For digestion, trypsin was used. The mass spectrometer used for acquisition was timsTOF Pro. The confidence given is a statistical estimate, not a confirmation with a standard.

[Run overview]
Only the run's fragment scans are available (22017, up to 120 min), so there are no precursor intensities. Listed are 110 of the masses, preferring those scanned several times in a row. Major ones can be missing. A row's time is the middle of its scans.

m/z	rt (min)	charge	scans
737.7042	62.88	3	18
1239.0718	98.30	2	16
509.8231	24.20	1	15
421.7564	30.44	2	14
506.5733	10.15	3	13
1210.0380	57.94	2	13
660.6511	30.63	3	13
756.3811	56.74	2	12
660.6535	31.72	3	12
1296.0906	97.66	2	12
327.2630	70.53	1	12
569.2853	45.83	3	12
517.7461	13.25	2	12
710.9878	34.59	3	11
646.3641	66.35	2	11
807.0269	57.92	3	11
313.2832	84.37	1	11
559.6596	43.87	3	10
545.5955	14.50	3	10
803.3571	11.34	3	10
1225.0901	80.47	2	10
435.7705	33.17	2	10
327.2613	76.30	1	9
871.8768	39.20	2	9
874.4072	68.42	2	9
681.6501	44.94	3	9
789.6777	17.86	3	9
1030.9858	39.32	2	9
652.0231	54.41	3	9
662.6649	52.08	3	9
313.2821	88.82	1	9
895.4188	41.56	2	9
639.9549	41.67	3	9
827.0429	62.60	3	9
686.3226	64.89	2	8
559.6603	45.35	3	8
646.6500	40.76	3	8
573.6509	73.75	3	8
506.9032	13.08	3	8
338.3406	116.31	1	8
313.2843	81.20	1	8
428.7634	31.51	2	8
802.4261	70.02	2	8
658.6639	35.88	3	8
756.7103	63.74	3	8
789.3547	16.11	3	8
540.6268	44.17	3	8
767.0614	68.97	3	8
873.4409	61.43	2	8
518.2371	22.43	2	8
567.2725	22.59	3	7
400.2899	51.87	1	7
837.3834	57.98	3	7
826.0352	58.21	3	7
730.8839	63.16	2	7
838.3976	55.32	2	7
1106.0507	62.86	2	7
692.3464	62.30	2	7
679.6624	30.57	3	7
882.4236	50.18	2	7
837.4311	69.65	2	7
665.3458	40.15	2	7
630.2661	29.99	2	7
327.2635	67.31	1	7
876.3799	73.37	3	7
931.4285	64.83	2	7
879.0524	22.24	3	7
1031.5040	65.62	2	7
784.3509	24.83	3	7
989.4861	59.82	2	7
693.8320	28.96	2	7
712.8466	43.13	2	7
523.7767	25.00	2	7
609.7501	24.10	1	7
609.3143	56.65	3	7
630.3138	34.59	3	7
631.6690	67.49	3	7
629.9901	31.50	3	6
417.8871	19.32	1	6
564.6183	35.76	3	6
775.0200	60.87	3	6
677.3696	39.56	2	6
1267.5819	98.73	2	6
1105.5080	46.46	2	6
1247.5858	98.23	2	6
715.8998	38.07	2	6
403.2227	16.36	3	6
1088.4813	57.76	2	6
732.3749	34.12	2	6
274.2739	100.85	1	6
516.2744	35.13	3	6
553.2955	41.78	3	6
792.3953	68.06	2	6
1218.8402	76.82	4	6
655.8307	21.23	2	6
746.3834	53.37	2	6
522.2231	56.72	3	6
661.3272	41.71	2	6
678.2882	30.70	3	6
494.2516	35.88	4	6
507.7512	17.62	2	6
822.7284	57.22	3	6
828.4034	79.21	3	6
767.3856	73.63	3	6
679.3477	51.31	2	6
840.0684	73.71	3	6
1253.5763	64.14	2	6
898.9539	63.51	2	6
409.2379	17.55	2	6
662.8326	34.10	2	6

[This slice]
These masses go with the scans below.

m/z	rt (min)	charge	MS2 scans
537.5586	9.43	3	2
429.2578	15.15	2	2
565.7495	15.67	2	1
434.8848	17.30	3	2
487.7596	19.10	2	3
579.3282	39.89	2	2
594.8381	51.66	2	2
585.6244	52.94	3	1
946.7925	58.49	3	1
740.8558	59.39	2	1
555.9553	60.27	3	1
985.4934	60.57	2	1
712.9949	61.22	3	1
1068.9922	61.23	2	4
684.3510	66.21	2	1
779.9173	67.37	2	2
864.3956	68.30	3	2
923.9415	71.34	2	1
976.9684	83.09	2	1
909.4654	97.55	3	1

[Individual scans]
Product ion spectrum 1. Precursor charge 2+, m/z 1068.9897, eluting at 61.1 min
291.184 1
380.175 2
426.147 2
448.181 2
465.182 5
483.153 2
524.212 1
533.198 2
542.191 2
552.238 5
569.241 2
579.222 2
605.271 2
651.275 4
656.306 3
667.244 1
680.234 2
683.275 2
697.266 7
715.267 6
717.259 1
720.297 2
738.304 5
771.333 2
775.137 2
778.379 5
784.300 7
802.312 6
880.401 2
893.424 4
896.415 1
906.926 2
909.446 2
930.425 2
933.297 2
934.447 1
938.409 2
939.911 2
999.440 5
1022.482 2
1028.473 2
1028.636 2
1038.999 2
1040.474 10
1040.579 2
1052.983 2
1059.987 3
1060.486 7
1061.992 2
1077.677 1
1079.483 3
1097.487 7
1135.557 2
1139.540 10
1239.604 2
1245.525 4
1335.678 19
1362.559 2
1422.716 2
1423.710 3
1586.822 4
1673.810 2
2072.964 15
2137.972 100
Marked peaks: 778.379 is y7, 893.424 is y8, 1040.474 is y9, 1139.540 is y10, 1335.678 is y12, 1422.716 is y13, 465.182 is b4, 715.267 is b6, 802.312 is b7, 1097.487 is b10, 1022.482 is y9-H2O, 930.425 is y17-NH3^2+, 651.275 is b6-CH4SO, 697.266 is b6-H2O, 738.304 is b7-CH4SO, 784.300 is b7-H2O, 1079.483 is b10-H2O, 1059.987 is precursor-H2O^2+, 1060.486 is precursor-NH3^2+, 1423.710 is y13 iso1
Suggested sequence: M(+15.99)LGM(+15.99)SYSPVVFDTSDQTVK [0.90]

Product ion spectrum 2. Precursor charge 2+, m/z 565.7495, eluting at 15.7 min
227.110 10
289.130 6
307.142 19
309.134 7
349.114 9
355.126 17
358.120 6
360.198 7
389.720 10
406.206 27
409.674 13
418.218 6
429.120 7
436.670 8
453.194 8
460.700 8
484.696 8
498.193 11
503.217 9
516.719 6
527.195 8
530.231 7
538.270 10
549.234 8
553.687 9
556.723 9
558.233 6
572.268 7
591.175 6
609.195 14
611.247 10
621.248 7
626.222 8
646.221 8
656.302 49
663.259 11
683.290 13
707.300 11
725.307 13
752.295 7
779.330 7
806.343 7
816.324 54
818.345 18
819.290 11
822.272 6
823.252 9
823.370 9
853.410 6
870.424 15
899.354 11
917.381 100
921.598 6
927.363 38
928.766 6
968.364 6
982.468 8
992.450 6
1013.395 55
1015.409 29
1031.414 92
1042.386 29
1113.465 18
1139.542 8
Marked peaks: 307.142 is y2, 406.206 is y3, 656.302 is y5, 816.324 is y6, 917.381 is y7, 1031.414 is y8, 289.130 is y2-H2O, 899.354 is y7-H2O, 1013.395 is y8-H2O, 806.343 is b7-H2O, 349.114 is int TC(+57.02)S
Suggested sequence: VNTC(+57.02)SYVC(+57.02)K [0.99]

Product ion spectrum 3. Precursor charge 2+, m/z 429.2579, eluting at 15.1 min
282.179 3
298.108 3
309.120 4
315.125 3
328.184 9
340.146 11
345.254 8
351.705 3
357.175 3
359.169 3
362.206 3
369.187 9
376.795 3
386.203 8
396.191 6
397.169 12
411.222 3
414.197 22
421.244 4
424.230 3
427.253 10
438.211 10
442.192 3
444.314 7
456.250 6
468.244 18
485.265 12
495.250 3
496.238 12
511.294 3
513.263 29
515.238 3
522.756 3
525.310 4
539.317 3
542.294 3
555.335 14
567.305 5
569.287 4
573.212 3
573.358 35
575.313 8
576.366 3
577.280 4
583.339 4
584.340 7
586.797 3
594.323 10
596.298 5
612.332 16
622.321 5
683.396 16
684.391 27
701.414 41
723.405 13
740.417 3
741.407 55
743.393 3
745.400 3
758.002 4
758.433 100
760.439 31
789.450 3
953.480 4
Marked peaks: 444.314 is y4, 573.358 is y5, 701.414 is y6, 758.433 is y7, 414.197 is b4, 513.263 is b5, 612.332 is b6, 683.396 is y6-H2O, 684.391 is y6-NH3, 740.417 is y7-H2O, 741.407 is y7-NH3, 396.191 is b4-H2O, 397.169 is b4-NH3, 495.250 is b5-H2O, 496.238 is b5-NH3, 594.323 is b6-H2O, 386.203 is a4, 485.265 is a5, 584.340 is a6, 328.184 is int EVV, 357.175 is int QEV, 427.253 is int EVVV
Suggested sequence: VGQEVVVK [0.99]

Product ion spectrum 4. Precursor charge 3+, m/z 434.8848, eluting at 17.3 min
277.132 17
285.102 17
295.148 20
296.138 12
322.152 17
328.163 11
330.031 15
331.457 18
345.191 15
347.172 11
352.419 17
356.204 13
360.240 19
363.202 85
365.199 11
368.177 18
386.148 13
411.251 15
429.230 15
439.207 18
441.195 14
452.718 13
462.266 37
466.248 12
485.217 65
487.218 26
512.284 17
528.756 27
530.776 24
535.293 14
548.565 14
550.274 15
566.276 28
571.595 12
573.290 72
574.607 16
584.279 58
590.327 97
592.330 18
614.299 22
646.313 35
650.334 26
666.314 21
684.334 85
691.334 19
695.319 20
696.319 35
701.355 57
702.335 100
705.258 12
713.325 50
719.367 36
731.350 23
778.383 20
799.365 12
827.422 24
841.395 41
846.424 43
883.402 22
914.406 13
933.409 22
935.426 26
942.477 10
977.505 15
Marked peaks: 363.202 is y3, 462.266 is y4, 590.327 is y5, 719.367 is y6, 285.102 is b2, 386.148 is b3, 485.217 is b4, 584.279 is b5, 713.325 is b6, 841.395 is b7, 345.191 is y3-H2O, 573.290 is y5-NH3, 701.355 is y6-H2O, 702.335 is y6-NH3, 322.152 is b3-CH4SO, 566.276 is b5-H2O, 695.319 is b6-H2O, 977.505 is b9-CH4SO
Suggested sequence: M(+15.99)HTVVEQVTSR [0.99]

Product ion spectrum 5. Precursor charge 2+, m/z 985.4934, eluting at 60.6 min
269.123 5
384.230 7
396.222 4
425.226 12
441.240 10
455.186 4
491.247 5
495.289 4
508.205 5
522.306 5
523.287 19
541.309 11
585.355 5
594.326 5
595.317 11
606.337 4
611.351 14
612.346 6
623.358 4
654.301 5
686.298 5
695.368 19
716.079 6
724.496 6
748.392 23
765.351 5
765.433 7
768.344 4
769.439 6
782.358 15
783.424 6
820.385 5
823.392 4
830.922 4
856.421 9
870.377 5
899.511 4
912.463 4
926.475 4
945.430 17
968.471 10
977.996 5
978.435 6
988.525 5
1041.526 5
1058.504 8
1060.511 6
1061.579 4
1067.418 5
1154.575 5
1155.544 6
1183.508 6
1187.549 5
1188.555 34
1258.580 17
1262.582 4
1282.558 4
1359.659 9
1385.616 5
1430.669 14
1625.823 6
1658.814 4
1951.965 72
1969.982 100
Marked peaks: 491.247 is y4, 654.301 is y5, 782.358 is y6, 945.430 is y7, 1058.504 is y8, 1187.549 is y9, 1258.580 is y10, 1430.669 is y12, 441.240 is b4, 611.351 is b6, 783.424 is b8, 912.463 is b9, 820.385 is y14-H2O^2+, 522.306 is b5-H2O, 523.287 is b5-NH3, 594.326 is b6-NH3, 695.368 is b7-NH3, 765.433 is b8-H2O, 455.186 is int YQY
Suggested sequence: QIAQVATAELYQYDQTK [0.99]

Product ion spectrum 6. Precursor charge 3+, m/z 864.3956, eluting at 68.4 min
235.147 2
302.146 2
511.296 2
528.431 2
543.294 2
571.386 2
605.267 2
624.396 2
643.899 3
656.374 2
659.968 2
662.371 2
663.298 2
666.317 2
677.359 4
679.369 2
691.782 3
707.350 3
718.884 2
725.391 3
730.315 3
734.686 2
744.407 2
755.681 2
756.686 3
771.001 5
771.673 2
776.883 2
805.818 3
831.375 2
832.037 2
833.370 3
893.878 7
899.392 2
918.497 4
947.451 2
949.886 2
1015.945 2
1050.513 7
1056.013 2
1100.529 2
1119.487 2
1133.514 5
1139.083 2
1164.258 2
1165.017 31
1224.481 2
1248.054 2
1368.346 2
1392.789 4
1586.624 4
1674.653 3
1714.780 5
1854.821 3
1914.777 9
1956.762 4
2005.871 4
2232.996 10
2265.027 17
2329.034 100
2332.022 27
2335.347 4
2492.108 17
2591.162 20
Marked peaks: 511.296 is y4, 691.782 is y11^2+, 1586.624 is y13, 893.878 is y15^2+, 1914.777 is y16, 2329.034 is y20, 1165.017 is y20^2+, 2492.108 is y21, 677.359 is b6, 918.497 is b8, 2265.027 is y20-CH4SO, 235.147 is a2, 2591.162 is precursor, 302.146 is int PGF, 656.374 is int PGFIQL
Suggested sequence: VYPGFIQLSGFM(+15.99)SMNM(+31.99)DNHINK [0.15]; else VYPGFIQLSGFMSM(+31.99)NM(+15.99)DNHINK [0.15]; else VYPGFIQLSGFM(+15.99)SM(+31.99)NMDNHINK [0.10]
The doubt is over which residue is modified.

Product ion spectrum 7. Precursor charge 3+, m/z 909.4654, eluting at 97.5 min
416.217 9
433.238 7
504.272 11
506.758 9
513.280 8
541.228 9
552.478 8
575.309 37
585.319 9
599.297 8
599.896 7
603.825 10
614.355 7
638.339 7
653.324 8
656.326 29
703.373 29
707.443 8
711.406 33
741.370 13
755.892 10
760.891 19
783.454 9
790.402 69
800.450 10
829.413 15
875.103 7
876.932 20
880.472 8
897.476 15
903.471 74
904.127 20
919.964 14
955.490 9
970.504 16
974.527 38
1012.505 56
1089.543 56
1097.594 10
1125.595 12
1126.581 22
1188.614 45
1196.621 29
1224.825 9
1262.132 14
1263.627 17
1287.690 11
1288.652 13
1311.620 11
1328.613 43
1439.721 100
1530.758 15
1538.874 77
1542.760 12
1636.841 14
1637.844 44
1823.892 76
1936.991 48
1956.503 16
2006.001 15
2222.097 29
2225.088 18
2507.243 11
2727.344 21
Marked peaks: 433.238 is y4, 504.272 is y5, 575.309 is y6, 703.373 is y7, 790.402 is y8, 974.527 is y10, 1089.543 is y11, 1188.614 is y12, 1287.690 is y13, 1530.758 is y15, 711.406 is b7, 897.476 is b9, 1012.505 is b10, 506.758 is b10^2+, 1125.595 is b11, 1196.621 is b12, 656.326 is b13^2+, 1439.721 is b14, 1637.844 is b16, 876.932 is b17^2+, 1823.892 is b18, 1936.991 is b19, 1262.132 is b25^2+, 416.217 is y4-NH3, 760.891 is b15-H2O^2+, 2006.001 is b20-H2O, 1097.594 is a11, 903.471 is precursor-H2O^3+
Suggested sequence: VRVDAAVADDIADQVVDAISQAAQTGK [0.99]

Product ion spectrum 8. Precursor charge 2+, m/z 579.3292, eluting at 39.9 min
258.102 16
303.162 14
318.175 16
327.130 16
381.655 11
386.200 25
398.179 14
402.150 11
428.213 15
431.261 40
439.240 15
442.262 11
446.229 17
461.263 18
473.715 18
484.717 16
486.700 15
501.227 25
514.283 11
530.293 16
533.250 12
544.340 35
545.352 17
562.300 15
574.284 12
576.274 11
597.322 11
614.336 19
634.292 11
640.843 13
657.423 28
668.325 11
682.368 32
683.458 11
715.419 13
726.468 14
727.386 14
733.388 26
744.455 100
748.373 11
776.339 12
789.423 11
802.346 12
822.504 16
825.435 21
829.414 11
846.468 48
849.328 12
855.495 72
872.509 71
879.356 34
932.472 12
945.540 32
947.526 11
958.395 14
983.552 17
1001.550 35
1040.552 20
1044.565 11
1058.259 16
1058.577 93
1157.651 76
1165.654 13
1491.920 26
Marked peaks: 318.175 is y3, 431.261 is y4, 544.340 is y5, 657.423 is y6, 744.455 is y7, 872.509 is y8, 1001.550 is y9, 1058.577 is y10, 501.227 is b5, 727.386 is b7, 855.495 is y8-NH3, 983.552 is y9-H2O, 1040.552 is y10-H2O, 442.262 is int QSLL
Suggested sequence: VGEQSLLLGNK [0.99]

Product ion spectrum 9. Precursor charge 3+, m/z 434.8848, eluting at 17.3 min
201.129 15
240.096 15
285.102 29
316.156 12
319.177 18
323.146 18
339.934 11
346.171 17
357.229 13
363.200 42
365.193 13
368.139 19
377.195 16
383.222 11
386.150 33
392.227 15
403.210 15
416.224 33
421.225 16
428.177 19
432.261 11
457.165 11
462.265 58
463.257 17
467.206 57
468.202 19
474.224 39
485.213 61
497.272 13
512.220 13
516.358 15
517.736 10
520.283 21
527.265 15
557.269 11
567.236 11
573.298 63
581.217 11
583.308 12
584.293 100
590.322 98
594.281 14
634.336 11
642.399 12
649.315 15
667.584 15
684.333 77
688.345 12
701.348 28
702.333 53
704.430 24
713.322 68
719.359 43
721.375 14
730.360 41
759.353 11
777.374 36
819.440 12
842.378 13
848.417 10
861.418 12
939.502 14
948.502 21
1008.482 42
Same precursor as scan 4 and at about the same time. The peaks in common include scan 4's b3, b4, b5, b6, y3, y4, y5 and y6.
Marked peaks: 363.200 is y3, 462.265 is y4, 590.322 is y5, 719.359 is y6, 285.102 is b2, 386.150 is b3, 485.213 is b4, 584.293 is b5, 713.322 is b6, 346.171 is y3-NH3, 573.298 is y5-NH3, 701.348 is y6-H2O, 702.333 is y6-NH3, 368.139 is b3-H2O, 467.206 is b4-H2O, 520.283 is b5-CH4SO
Suggested sequence: M(+15.99)HTVVEQVTSR [0.99]

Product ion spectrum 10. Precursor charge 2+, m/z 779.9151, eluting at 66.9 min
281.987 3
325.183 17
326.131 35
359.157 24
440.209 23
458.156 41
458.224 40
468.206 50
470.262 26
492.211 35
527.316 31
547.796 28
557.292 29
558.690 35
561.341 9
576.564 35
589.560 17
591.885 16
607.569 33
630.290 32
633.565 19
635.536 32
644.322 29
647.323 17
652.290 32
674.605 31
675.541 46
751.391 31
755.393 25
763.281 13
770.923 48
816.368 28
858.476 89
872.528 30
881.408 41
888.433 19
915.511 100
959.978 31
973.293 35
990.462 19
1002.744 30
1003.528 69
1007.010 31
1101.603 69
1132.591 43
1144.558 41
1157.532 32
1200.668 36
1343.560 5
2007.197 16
Marked peaks: 858.476 is y8, 915.511 is y9, 1101.603 is y11, 1200.668 is y12, 359.157 is b4, 458.224 is b5, 557.292 is b6, 644.322 is b7, 440.209 is b5-H2O, 770.923 is precursor-H2O^2+
Suggested sequence: VDGSVVSGPSLSDLVK [0.90]

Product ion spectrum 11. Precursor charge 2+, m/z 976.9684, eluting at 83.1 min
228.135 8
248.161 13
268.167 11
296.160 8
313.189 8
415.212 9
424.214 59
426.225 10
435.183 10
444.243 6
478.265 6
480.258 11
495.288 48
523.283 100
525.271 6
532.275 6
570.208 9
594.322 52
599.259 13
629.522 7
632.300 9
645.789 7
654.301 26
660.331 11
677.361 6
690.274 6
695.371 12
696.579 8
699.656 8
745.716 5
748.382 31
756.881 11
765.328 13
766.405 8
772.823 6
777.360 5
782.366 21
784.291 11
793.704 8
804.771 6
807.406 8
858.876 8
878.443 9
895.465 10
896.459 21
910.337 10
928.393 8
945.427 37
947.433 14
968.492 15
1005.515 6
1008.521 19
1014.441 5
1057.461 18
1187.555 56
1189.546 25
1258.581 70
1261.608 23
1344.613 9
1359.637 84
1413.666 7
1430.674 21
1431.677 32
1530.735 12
Against scan 5, the neutral mass is about 17.05 Da lighter. Recurring here: that scan's y5, y6, y7, y9, y10 and y12.
Marked peaks: 248.161 is y2, 654.301 is y5, 782.366 is y6, 945.427 is y7, 1187.555 is y9, 1258.581 is y10, 1359.637 is y11, 1430.674 is y12, 296.160 is b3, 424.214 is b4, 523.283 is b5, 594.322 is b6, 695.371 is b7, 766.405 is b8, 1008.521 is b10, 765.328 is y6-NH3, 928.393 is y7-NH3, 1413.666 is y12-NH3, 677.361 is b7-H2O, 268.167 is a3, 495.288 is a5, 228.135 is int QV, 1431.677 is y12 iso1
Suggested sequence: (-17.03)-QIAQVATAELYQYDQTK [0.99]

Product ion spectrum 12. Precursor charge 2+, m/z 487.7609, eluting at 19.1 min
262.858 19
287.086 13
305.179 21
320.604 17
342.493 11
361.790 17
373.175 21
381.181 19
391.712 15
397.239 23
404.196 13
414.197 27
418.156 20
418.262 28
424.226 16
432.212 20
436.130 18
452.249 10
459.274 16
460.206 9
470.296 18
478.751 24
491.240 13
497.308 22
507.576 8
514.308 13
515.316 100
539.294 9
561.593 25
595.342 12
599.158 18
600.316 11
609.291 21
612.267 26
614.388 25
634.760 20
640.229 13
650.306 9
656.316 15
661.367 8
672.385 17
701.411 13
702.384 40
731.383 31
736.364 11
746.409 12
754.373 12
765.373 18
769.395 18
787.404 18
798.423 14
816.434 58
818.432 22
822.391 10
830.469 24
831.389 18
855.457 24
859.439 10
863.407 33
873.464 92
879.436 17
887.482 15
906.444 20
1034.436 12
Marked peaks: 305.179 is y3, 418.262 is y4, 515.316 is y5, 614.388 is y6, 701.411 is y7, 816.434 is y8, 873.464 is y9, 460.206 is b5, 497.308 is y5-H2O, 798.423 is y8-H2O, 855.457 is y9-H2O, 478.751 is precursor-H2O^2+, 397.239 is int SVPL
Suggested sequence: TGDSVPLSAK [0.99]

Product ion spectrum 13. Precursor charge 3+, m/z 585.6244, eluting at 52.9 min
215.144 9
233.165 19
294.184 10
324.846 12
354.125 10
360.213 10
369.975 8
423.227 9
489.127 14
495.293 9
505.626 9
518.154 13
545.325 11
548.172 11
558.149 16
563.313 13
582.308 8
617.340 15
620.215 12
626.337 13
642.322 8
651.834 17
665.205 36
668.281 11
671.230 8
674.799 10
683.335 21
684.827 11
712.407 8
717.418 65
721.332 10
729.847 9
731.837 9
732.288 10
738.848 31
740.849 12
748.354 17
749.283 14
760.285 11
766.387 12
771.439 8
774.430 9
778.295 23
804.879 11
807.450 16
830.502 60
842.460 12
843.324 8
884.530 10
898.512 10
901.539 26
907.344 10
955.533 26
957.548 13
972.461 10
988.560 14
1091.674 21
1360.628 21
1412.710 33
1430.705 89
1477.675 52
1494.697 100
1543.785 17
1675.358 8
Marked peaks: no assignments
Suggested sequence: not identified

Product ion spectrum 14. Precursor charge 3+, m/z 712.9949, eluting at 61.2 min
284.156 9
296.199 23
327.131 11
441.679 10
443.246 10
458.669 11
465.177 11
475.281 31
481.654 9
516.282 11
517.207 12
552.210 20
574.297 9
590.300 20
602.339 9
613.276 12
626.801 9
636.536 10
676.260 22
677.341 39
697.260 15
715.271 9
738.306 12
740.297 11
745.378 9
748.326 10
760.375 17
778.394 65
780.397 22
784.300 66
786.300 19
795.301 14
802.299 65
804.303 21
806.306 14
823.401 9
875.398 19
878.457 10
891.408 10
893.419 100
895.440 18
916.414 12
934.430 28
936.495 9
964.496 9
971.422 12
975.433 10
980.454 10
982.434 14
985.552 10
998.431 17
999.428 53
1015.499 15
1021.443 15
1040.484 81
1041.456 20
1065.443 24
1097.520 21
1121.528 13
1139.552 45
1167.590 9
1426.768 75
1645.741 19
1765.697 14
Same neutral mass as scan 1, in a different charge state and at about the same time. The peaks in common include that scan's b4, b6, b7, y7, y8, y9 and y10.
Marked peaks: 475.281 is y4, 590.300 is y5, 677.341 is y6, 778.394 is y7, 893.419 is y8, 1040.484 is y9, 1139.552 is y10, 465.177 is b4, 552.210 is b5, 715.271 is b6, 802.299 is b7, 998.431 is b9, 1097.520 is b10, 760.375 is y7-H2O, 875.398 is y8-H2O, 1121.528 is y10-H2O, 697.260 is b6-H2O, 738.306 is b7-CH4SO, 784.300 is b7-H2O, 934.430 is b9-CH4SO, 284.156 is int SPV
Suggested sequence: M(+15.99)LGM(+15.99)SYSPVVFDTSDQTVK [0.99]

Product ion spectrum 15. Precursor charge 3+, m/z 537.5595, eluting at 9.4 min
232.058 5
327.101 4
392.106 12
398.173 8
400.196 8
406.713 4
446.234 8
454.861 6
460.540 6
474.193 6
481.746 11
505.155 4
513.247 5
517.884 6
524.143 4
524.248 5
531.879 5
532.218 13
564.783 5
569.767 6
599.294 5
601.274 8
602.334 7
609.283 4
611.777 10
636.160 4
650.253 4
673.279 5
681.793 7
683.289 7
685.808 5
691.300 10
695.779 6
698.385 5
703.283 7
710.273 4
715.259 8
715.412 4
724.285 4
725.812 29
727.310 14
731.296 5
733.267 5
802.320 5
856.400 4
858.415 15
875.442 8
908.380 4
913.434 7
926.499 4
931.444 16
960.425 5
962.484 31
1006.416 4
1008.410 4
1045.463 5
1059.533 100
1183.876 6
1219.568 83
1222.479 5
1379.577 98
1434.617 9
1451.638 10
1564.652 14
Marked peaks: no assignments
Suggested sequence: unknown

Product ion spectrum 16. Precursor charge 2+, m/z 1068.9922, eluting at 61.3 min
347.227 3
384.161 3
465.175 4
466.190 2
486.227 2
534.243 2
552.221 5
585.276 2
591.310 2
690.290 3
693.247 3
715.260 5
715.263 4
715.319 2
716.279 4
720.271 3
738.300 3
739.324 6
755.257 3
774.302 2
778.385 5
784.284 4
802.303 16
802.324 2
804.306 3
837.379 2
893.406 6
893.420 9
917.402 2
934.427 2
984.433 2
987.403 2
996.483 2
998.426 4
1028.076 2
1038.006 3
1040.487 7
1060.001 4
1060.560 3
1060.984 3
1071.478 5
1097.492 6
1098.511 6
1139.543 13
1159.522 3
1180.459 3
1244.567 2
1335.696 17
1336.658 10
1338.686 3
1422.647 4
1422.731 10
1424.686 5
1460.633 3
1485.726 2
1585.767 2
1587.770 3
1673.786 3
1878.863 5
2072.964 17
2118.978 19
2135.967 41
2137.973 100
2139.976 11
The same precursor as scan 1 and at about the same time. Shared peaks include scan 1's b7, b10, y7, y8, y9, y10, y12 and y13.
Marked peaks: 347.227 is y3, 778.385 is y7, 893.420 is y8, 1040.487 is y9, 1139.543 is y10, 1335.696 is y12, 1422.731 is y13, 1585.767 is y14, 465.175 is b4, 552.221 is b5, 715.263 is b6, 802.303 is b7, 998.426 is b9, 1097.492 is b10, 1244.567 is b11, 1460.633 is b13, 784.284 is b7-H2O, 934.427 is b9-CH4SO, 1060.001 is precursor-H2O^2+
Suggested sequence: M(+15.99)LGM(+15.99)SYSPVVFDTSDQTVK [0.99]

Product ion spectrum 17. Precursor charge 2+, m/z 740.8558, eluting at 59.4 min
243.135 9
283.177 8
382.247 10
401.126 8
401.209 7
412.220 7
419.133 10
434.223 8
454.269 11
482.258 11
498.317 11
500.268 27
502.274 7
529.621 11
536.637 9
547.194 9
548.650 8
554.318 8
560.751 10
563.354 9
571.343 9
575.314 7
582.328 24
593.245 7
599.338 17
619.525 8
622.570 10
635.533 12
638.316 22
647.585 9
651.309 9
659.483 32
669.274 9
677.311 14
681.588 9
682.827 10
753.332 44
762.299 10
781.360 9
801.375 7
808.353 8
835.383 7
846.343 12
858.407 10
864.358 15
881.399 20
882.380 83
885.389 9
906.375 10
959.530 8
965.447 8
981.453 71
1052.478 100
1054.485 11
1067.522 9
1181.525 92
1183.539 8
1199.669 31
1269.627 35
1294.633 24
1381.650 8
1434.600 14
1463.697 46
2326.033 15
Marked peaks: 434.223 is y4, 638.316 is y6, 753.332 is y7, 882.380 is y8, 981.453 is y9, 1052.478 is y10, 1181.525 is y11, 1294.633 is y12, 1381.650 is y13, 500.268 is b5, 599.338 is b6, 864.358 is y8-H2O, 682.827 is y13-NH3^2+, 482.258 is b5-H2O, 571.343 is a6, 243.135 is int LE
Suggested sequence: VSLEAVEDGFGETK [0.99]

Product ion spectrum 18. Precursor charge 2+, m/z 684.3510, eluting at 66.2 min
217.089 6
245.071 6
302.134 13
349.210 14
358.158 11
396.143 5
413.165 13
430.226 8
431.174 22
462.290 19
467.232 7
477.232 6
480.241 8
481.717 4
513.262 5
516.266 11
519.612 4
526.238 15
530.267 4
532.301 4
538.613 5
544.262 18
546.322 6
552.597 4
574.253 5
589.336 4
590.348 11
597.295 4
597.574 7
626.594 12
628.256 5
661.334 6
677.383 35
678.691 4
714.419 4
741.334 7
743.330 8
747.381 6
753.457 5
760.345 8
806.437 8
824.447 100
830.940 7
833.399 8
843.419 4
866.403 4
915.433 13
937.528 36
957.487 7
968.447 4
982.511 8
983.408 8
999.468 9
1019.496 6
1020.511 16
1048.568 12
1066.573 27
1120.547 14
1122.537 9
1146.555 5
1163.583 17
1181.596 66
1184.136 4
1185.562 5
Marked peaks: 349.210 is y3, 462.290 is y4, 590.348 is y5, 677.383 is y6, 824.447 is y7, 937.528 is y8, 1066.573 is y9, 1181.596 is y10, 302.134 is b3, 431.174 is b4, 544.262 is b5, 1019.496 is b9, 1120.547 is b10, 806.437 is y7-H2O, 1048.568 is y9-H2O, 1163.583 is y10-H2O, 413.165 is b4-H2O, 760.345 is b7-H2O, 516.266 is a5, 358.158 is int DEL, 430.226 is int SQIT, 477.232 is int ELFS
Suggested sequence: SVDELFSQITTK [0.99]

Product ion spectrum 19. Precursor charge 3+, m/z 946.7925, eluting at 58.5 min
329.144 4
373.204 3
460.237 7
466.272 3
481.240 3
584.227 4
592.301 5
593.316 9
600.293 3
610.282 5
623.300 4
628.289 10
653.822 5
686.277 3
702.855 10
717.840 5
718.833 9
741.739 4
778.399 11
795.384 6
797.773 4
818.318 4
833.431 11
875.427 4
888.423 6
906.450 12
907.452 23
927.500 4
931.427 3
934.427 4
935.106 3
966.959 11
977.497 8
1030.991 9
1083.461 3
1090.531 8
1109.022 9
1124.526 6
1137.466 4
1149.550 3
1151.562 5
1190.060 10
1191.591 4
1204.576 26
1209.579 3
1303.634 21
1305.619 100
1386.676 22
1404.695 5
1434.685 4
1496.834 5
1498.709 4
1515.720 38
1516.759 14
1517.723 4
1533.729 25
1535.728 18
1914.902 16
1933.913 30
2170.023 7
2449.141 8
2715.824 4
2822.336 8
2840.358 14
Marked peaks: 888.423 is y7, 1204.576 is y10, 1303.634 is y11, 1404.695 is y12, 702.855 is y12^2+, 1434.685 is b14, 1535.728 is b15, 2449.141 is b23, 1386.676 is y12-H2O, 1515.720 is y13-NH3, 1030.991 is y19-H2O^2+, 1517.723 is b15-H2O, 1933.913 is b19-NH3
Suggested sequence: NYLAPNSTASVSTQTVQSTQLPC(+57.02)NTR [0.35]

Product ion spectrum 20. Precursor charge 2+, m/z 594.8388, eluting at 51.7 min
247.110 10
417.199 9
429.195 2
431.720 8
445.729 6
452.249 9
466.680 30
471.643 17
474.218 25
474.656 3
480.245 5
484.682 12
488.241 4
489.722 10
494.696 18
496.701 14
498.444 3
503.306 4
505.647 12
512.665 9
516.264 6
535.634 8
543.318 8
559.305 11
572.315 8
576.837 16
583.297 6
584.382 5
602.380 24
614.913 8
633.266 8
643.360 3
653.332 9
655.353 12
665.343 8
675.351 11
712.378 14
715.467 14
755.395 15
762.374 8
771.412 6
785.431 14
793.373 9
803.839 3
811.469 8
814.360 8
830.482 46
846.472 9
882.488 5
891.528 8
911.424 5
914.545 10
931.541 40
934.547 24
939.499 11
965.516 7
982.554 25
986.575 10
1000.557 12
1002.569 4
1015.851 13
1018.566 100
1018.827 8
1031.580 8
Marked peaks: no assignments
Suggested sequence: no confident match

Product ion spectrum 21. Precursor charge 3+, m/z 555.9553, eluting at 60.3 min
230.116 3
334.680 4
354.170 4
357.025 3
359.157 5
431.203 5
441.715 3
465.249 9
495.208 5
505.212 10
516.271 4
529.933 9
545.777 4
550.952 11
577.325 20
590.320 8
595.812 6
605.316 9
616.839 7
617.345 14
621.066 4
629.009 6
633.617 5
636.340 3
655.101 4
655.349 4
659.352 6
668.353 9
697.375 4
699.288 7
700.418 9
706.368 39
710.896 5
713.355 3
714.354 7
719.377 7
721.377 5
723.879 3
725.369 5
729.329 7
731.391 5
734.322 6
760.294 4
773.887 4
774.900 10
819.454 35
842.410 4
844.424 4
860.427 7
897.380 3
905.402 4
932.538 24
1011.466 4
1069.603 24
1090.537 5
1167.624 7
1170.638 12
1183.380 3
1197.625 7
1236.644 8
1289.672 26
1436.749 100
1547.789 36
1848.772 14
Marked peaks: 577.325 is y5, 706.368 is y6, 819.454 is y7, 932.538 is y8, 1069.603 is y9, 616.839 is y10^2+, 1289.672 is y11, 1436.749 is y12, 230.116 is b2, 734.322 is b6, 636.340 is y11-H2O^2+, 1547.789 is y13-NH3, 359.157 is b6-NH3^2+
Suggested sequence: TQFGYHLLEITSRT [0.99]

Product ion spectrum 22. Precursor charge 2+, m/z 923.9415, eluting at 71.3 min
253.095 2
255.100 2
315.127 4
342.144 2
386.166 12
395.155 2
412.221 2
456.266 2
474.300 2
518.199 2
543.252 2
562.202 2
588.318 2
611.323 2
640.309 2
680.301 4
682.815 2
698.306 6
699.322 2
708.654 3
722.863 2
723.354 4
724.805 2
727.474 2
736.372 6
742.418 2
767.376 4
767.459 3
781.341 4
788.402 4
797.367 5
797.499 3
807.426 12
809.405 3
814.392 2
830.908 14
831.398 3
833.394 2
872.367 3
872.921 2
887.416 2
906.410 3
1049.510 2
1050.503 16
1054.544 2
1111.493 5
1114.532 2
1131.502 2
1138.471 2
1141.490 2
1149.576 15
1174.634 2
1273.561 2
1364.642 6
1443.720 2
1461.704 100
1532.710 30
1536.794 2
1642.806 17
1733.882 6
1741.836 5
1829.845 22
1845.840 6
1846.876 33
Marked peaks: 474.300 is y4, 736.372 is y6, 807.426 is y7, 1050.503 is y9, 1149.576 is y10, 1364.642 is y12, 1461.704 is y13, 830.908 is y15^2+, 315.127 is b3, 386.166 is b4, 698.306 is b7, 797.367 is b8, 1111.493 is b11, 1443.720 is y13-H2O, 722.863 is y13-NH3^2+, 1642.806 is y15-H2O, 680.301 is b7-H2O, 1846.876 is precursor
Suggested sequence: DAQAPSQVQDAFDDVIK [0.99]

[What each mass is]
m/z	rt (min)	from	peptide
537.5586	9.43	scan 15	unlabelled
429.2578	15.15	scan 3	VGQEVVVK
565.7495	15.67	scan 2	VNTC(+57.02)SYVC(+57.02)K
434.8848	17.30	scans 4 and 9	M(+15.99)HTVVEQVTSR
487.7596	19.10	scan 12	TGDSVPLSAK
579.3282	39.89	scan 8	VGEQSLLLGNK
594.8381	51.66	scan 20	unlabelled
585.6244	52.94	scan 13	unlabelled
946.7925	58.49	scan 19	NYLAPNSTASVSTQTVQSTQLPC(+57.02)NTR (only a guess)
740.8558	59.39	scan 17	VSLEAVEDGFGETK
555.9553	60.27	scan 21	TQFGYHLLEITSRT
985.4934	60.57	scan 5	QIAQVATAELYQYDQTK
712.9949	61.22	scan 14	M(+15.99)LGM(+15.99)SYSPVVFDTSDQTVK
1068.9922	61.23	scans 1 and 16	M(+15.99)LGM(+15.99)SYSPVVFDTSDQTVK
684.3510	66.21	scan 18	SVDELFSQITTK
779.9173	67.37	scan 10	VDGSVVSGPSLSDLVK
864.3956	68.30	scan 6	VYPGFIQLSGFM(+15.99)SMNM(+31.99)DNHINK (only a guess)
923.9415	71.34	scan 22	DAQAPSQVQDAFDDVIK
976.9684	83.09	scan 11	(-17.03)-QIAQVATAELYQYDQTK
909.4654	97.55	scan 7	VRVDAAVADDIADQVVDAISQAAQTGK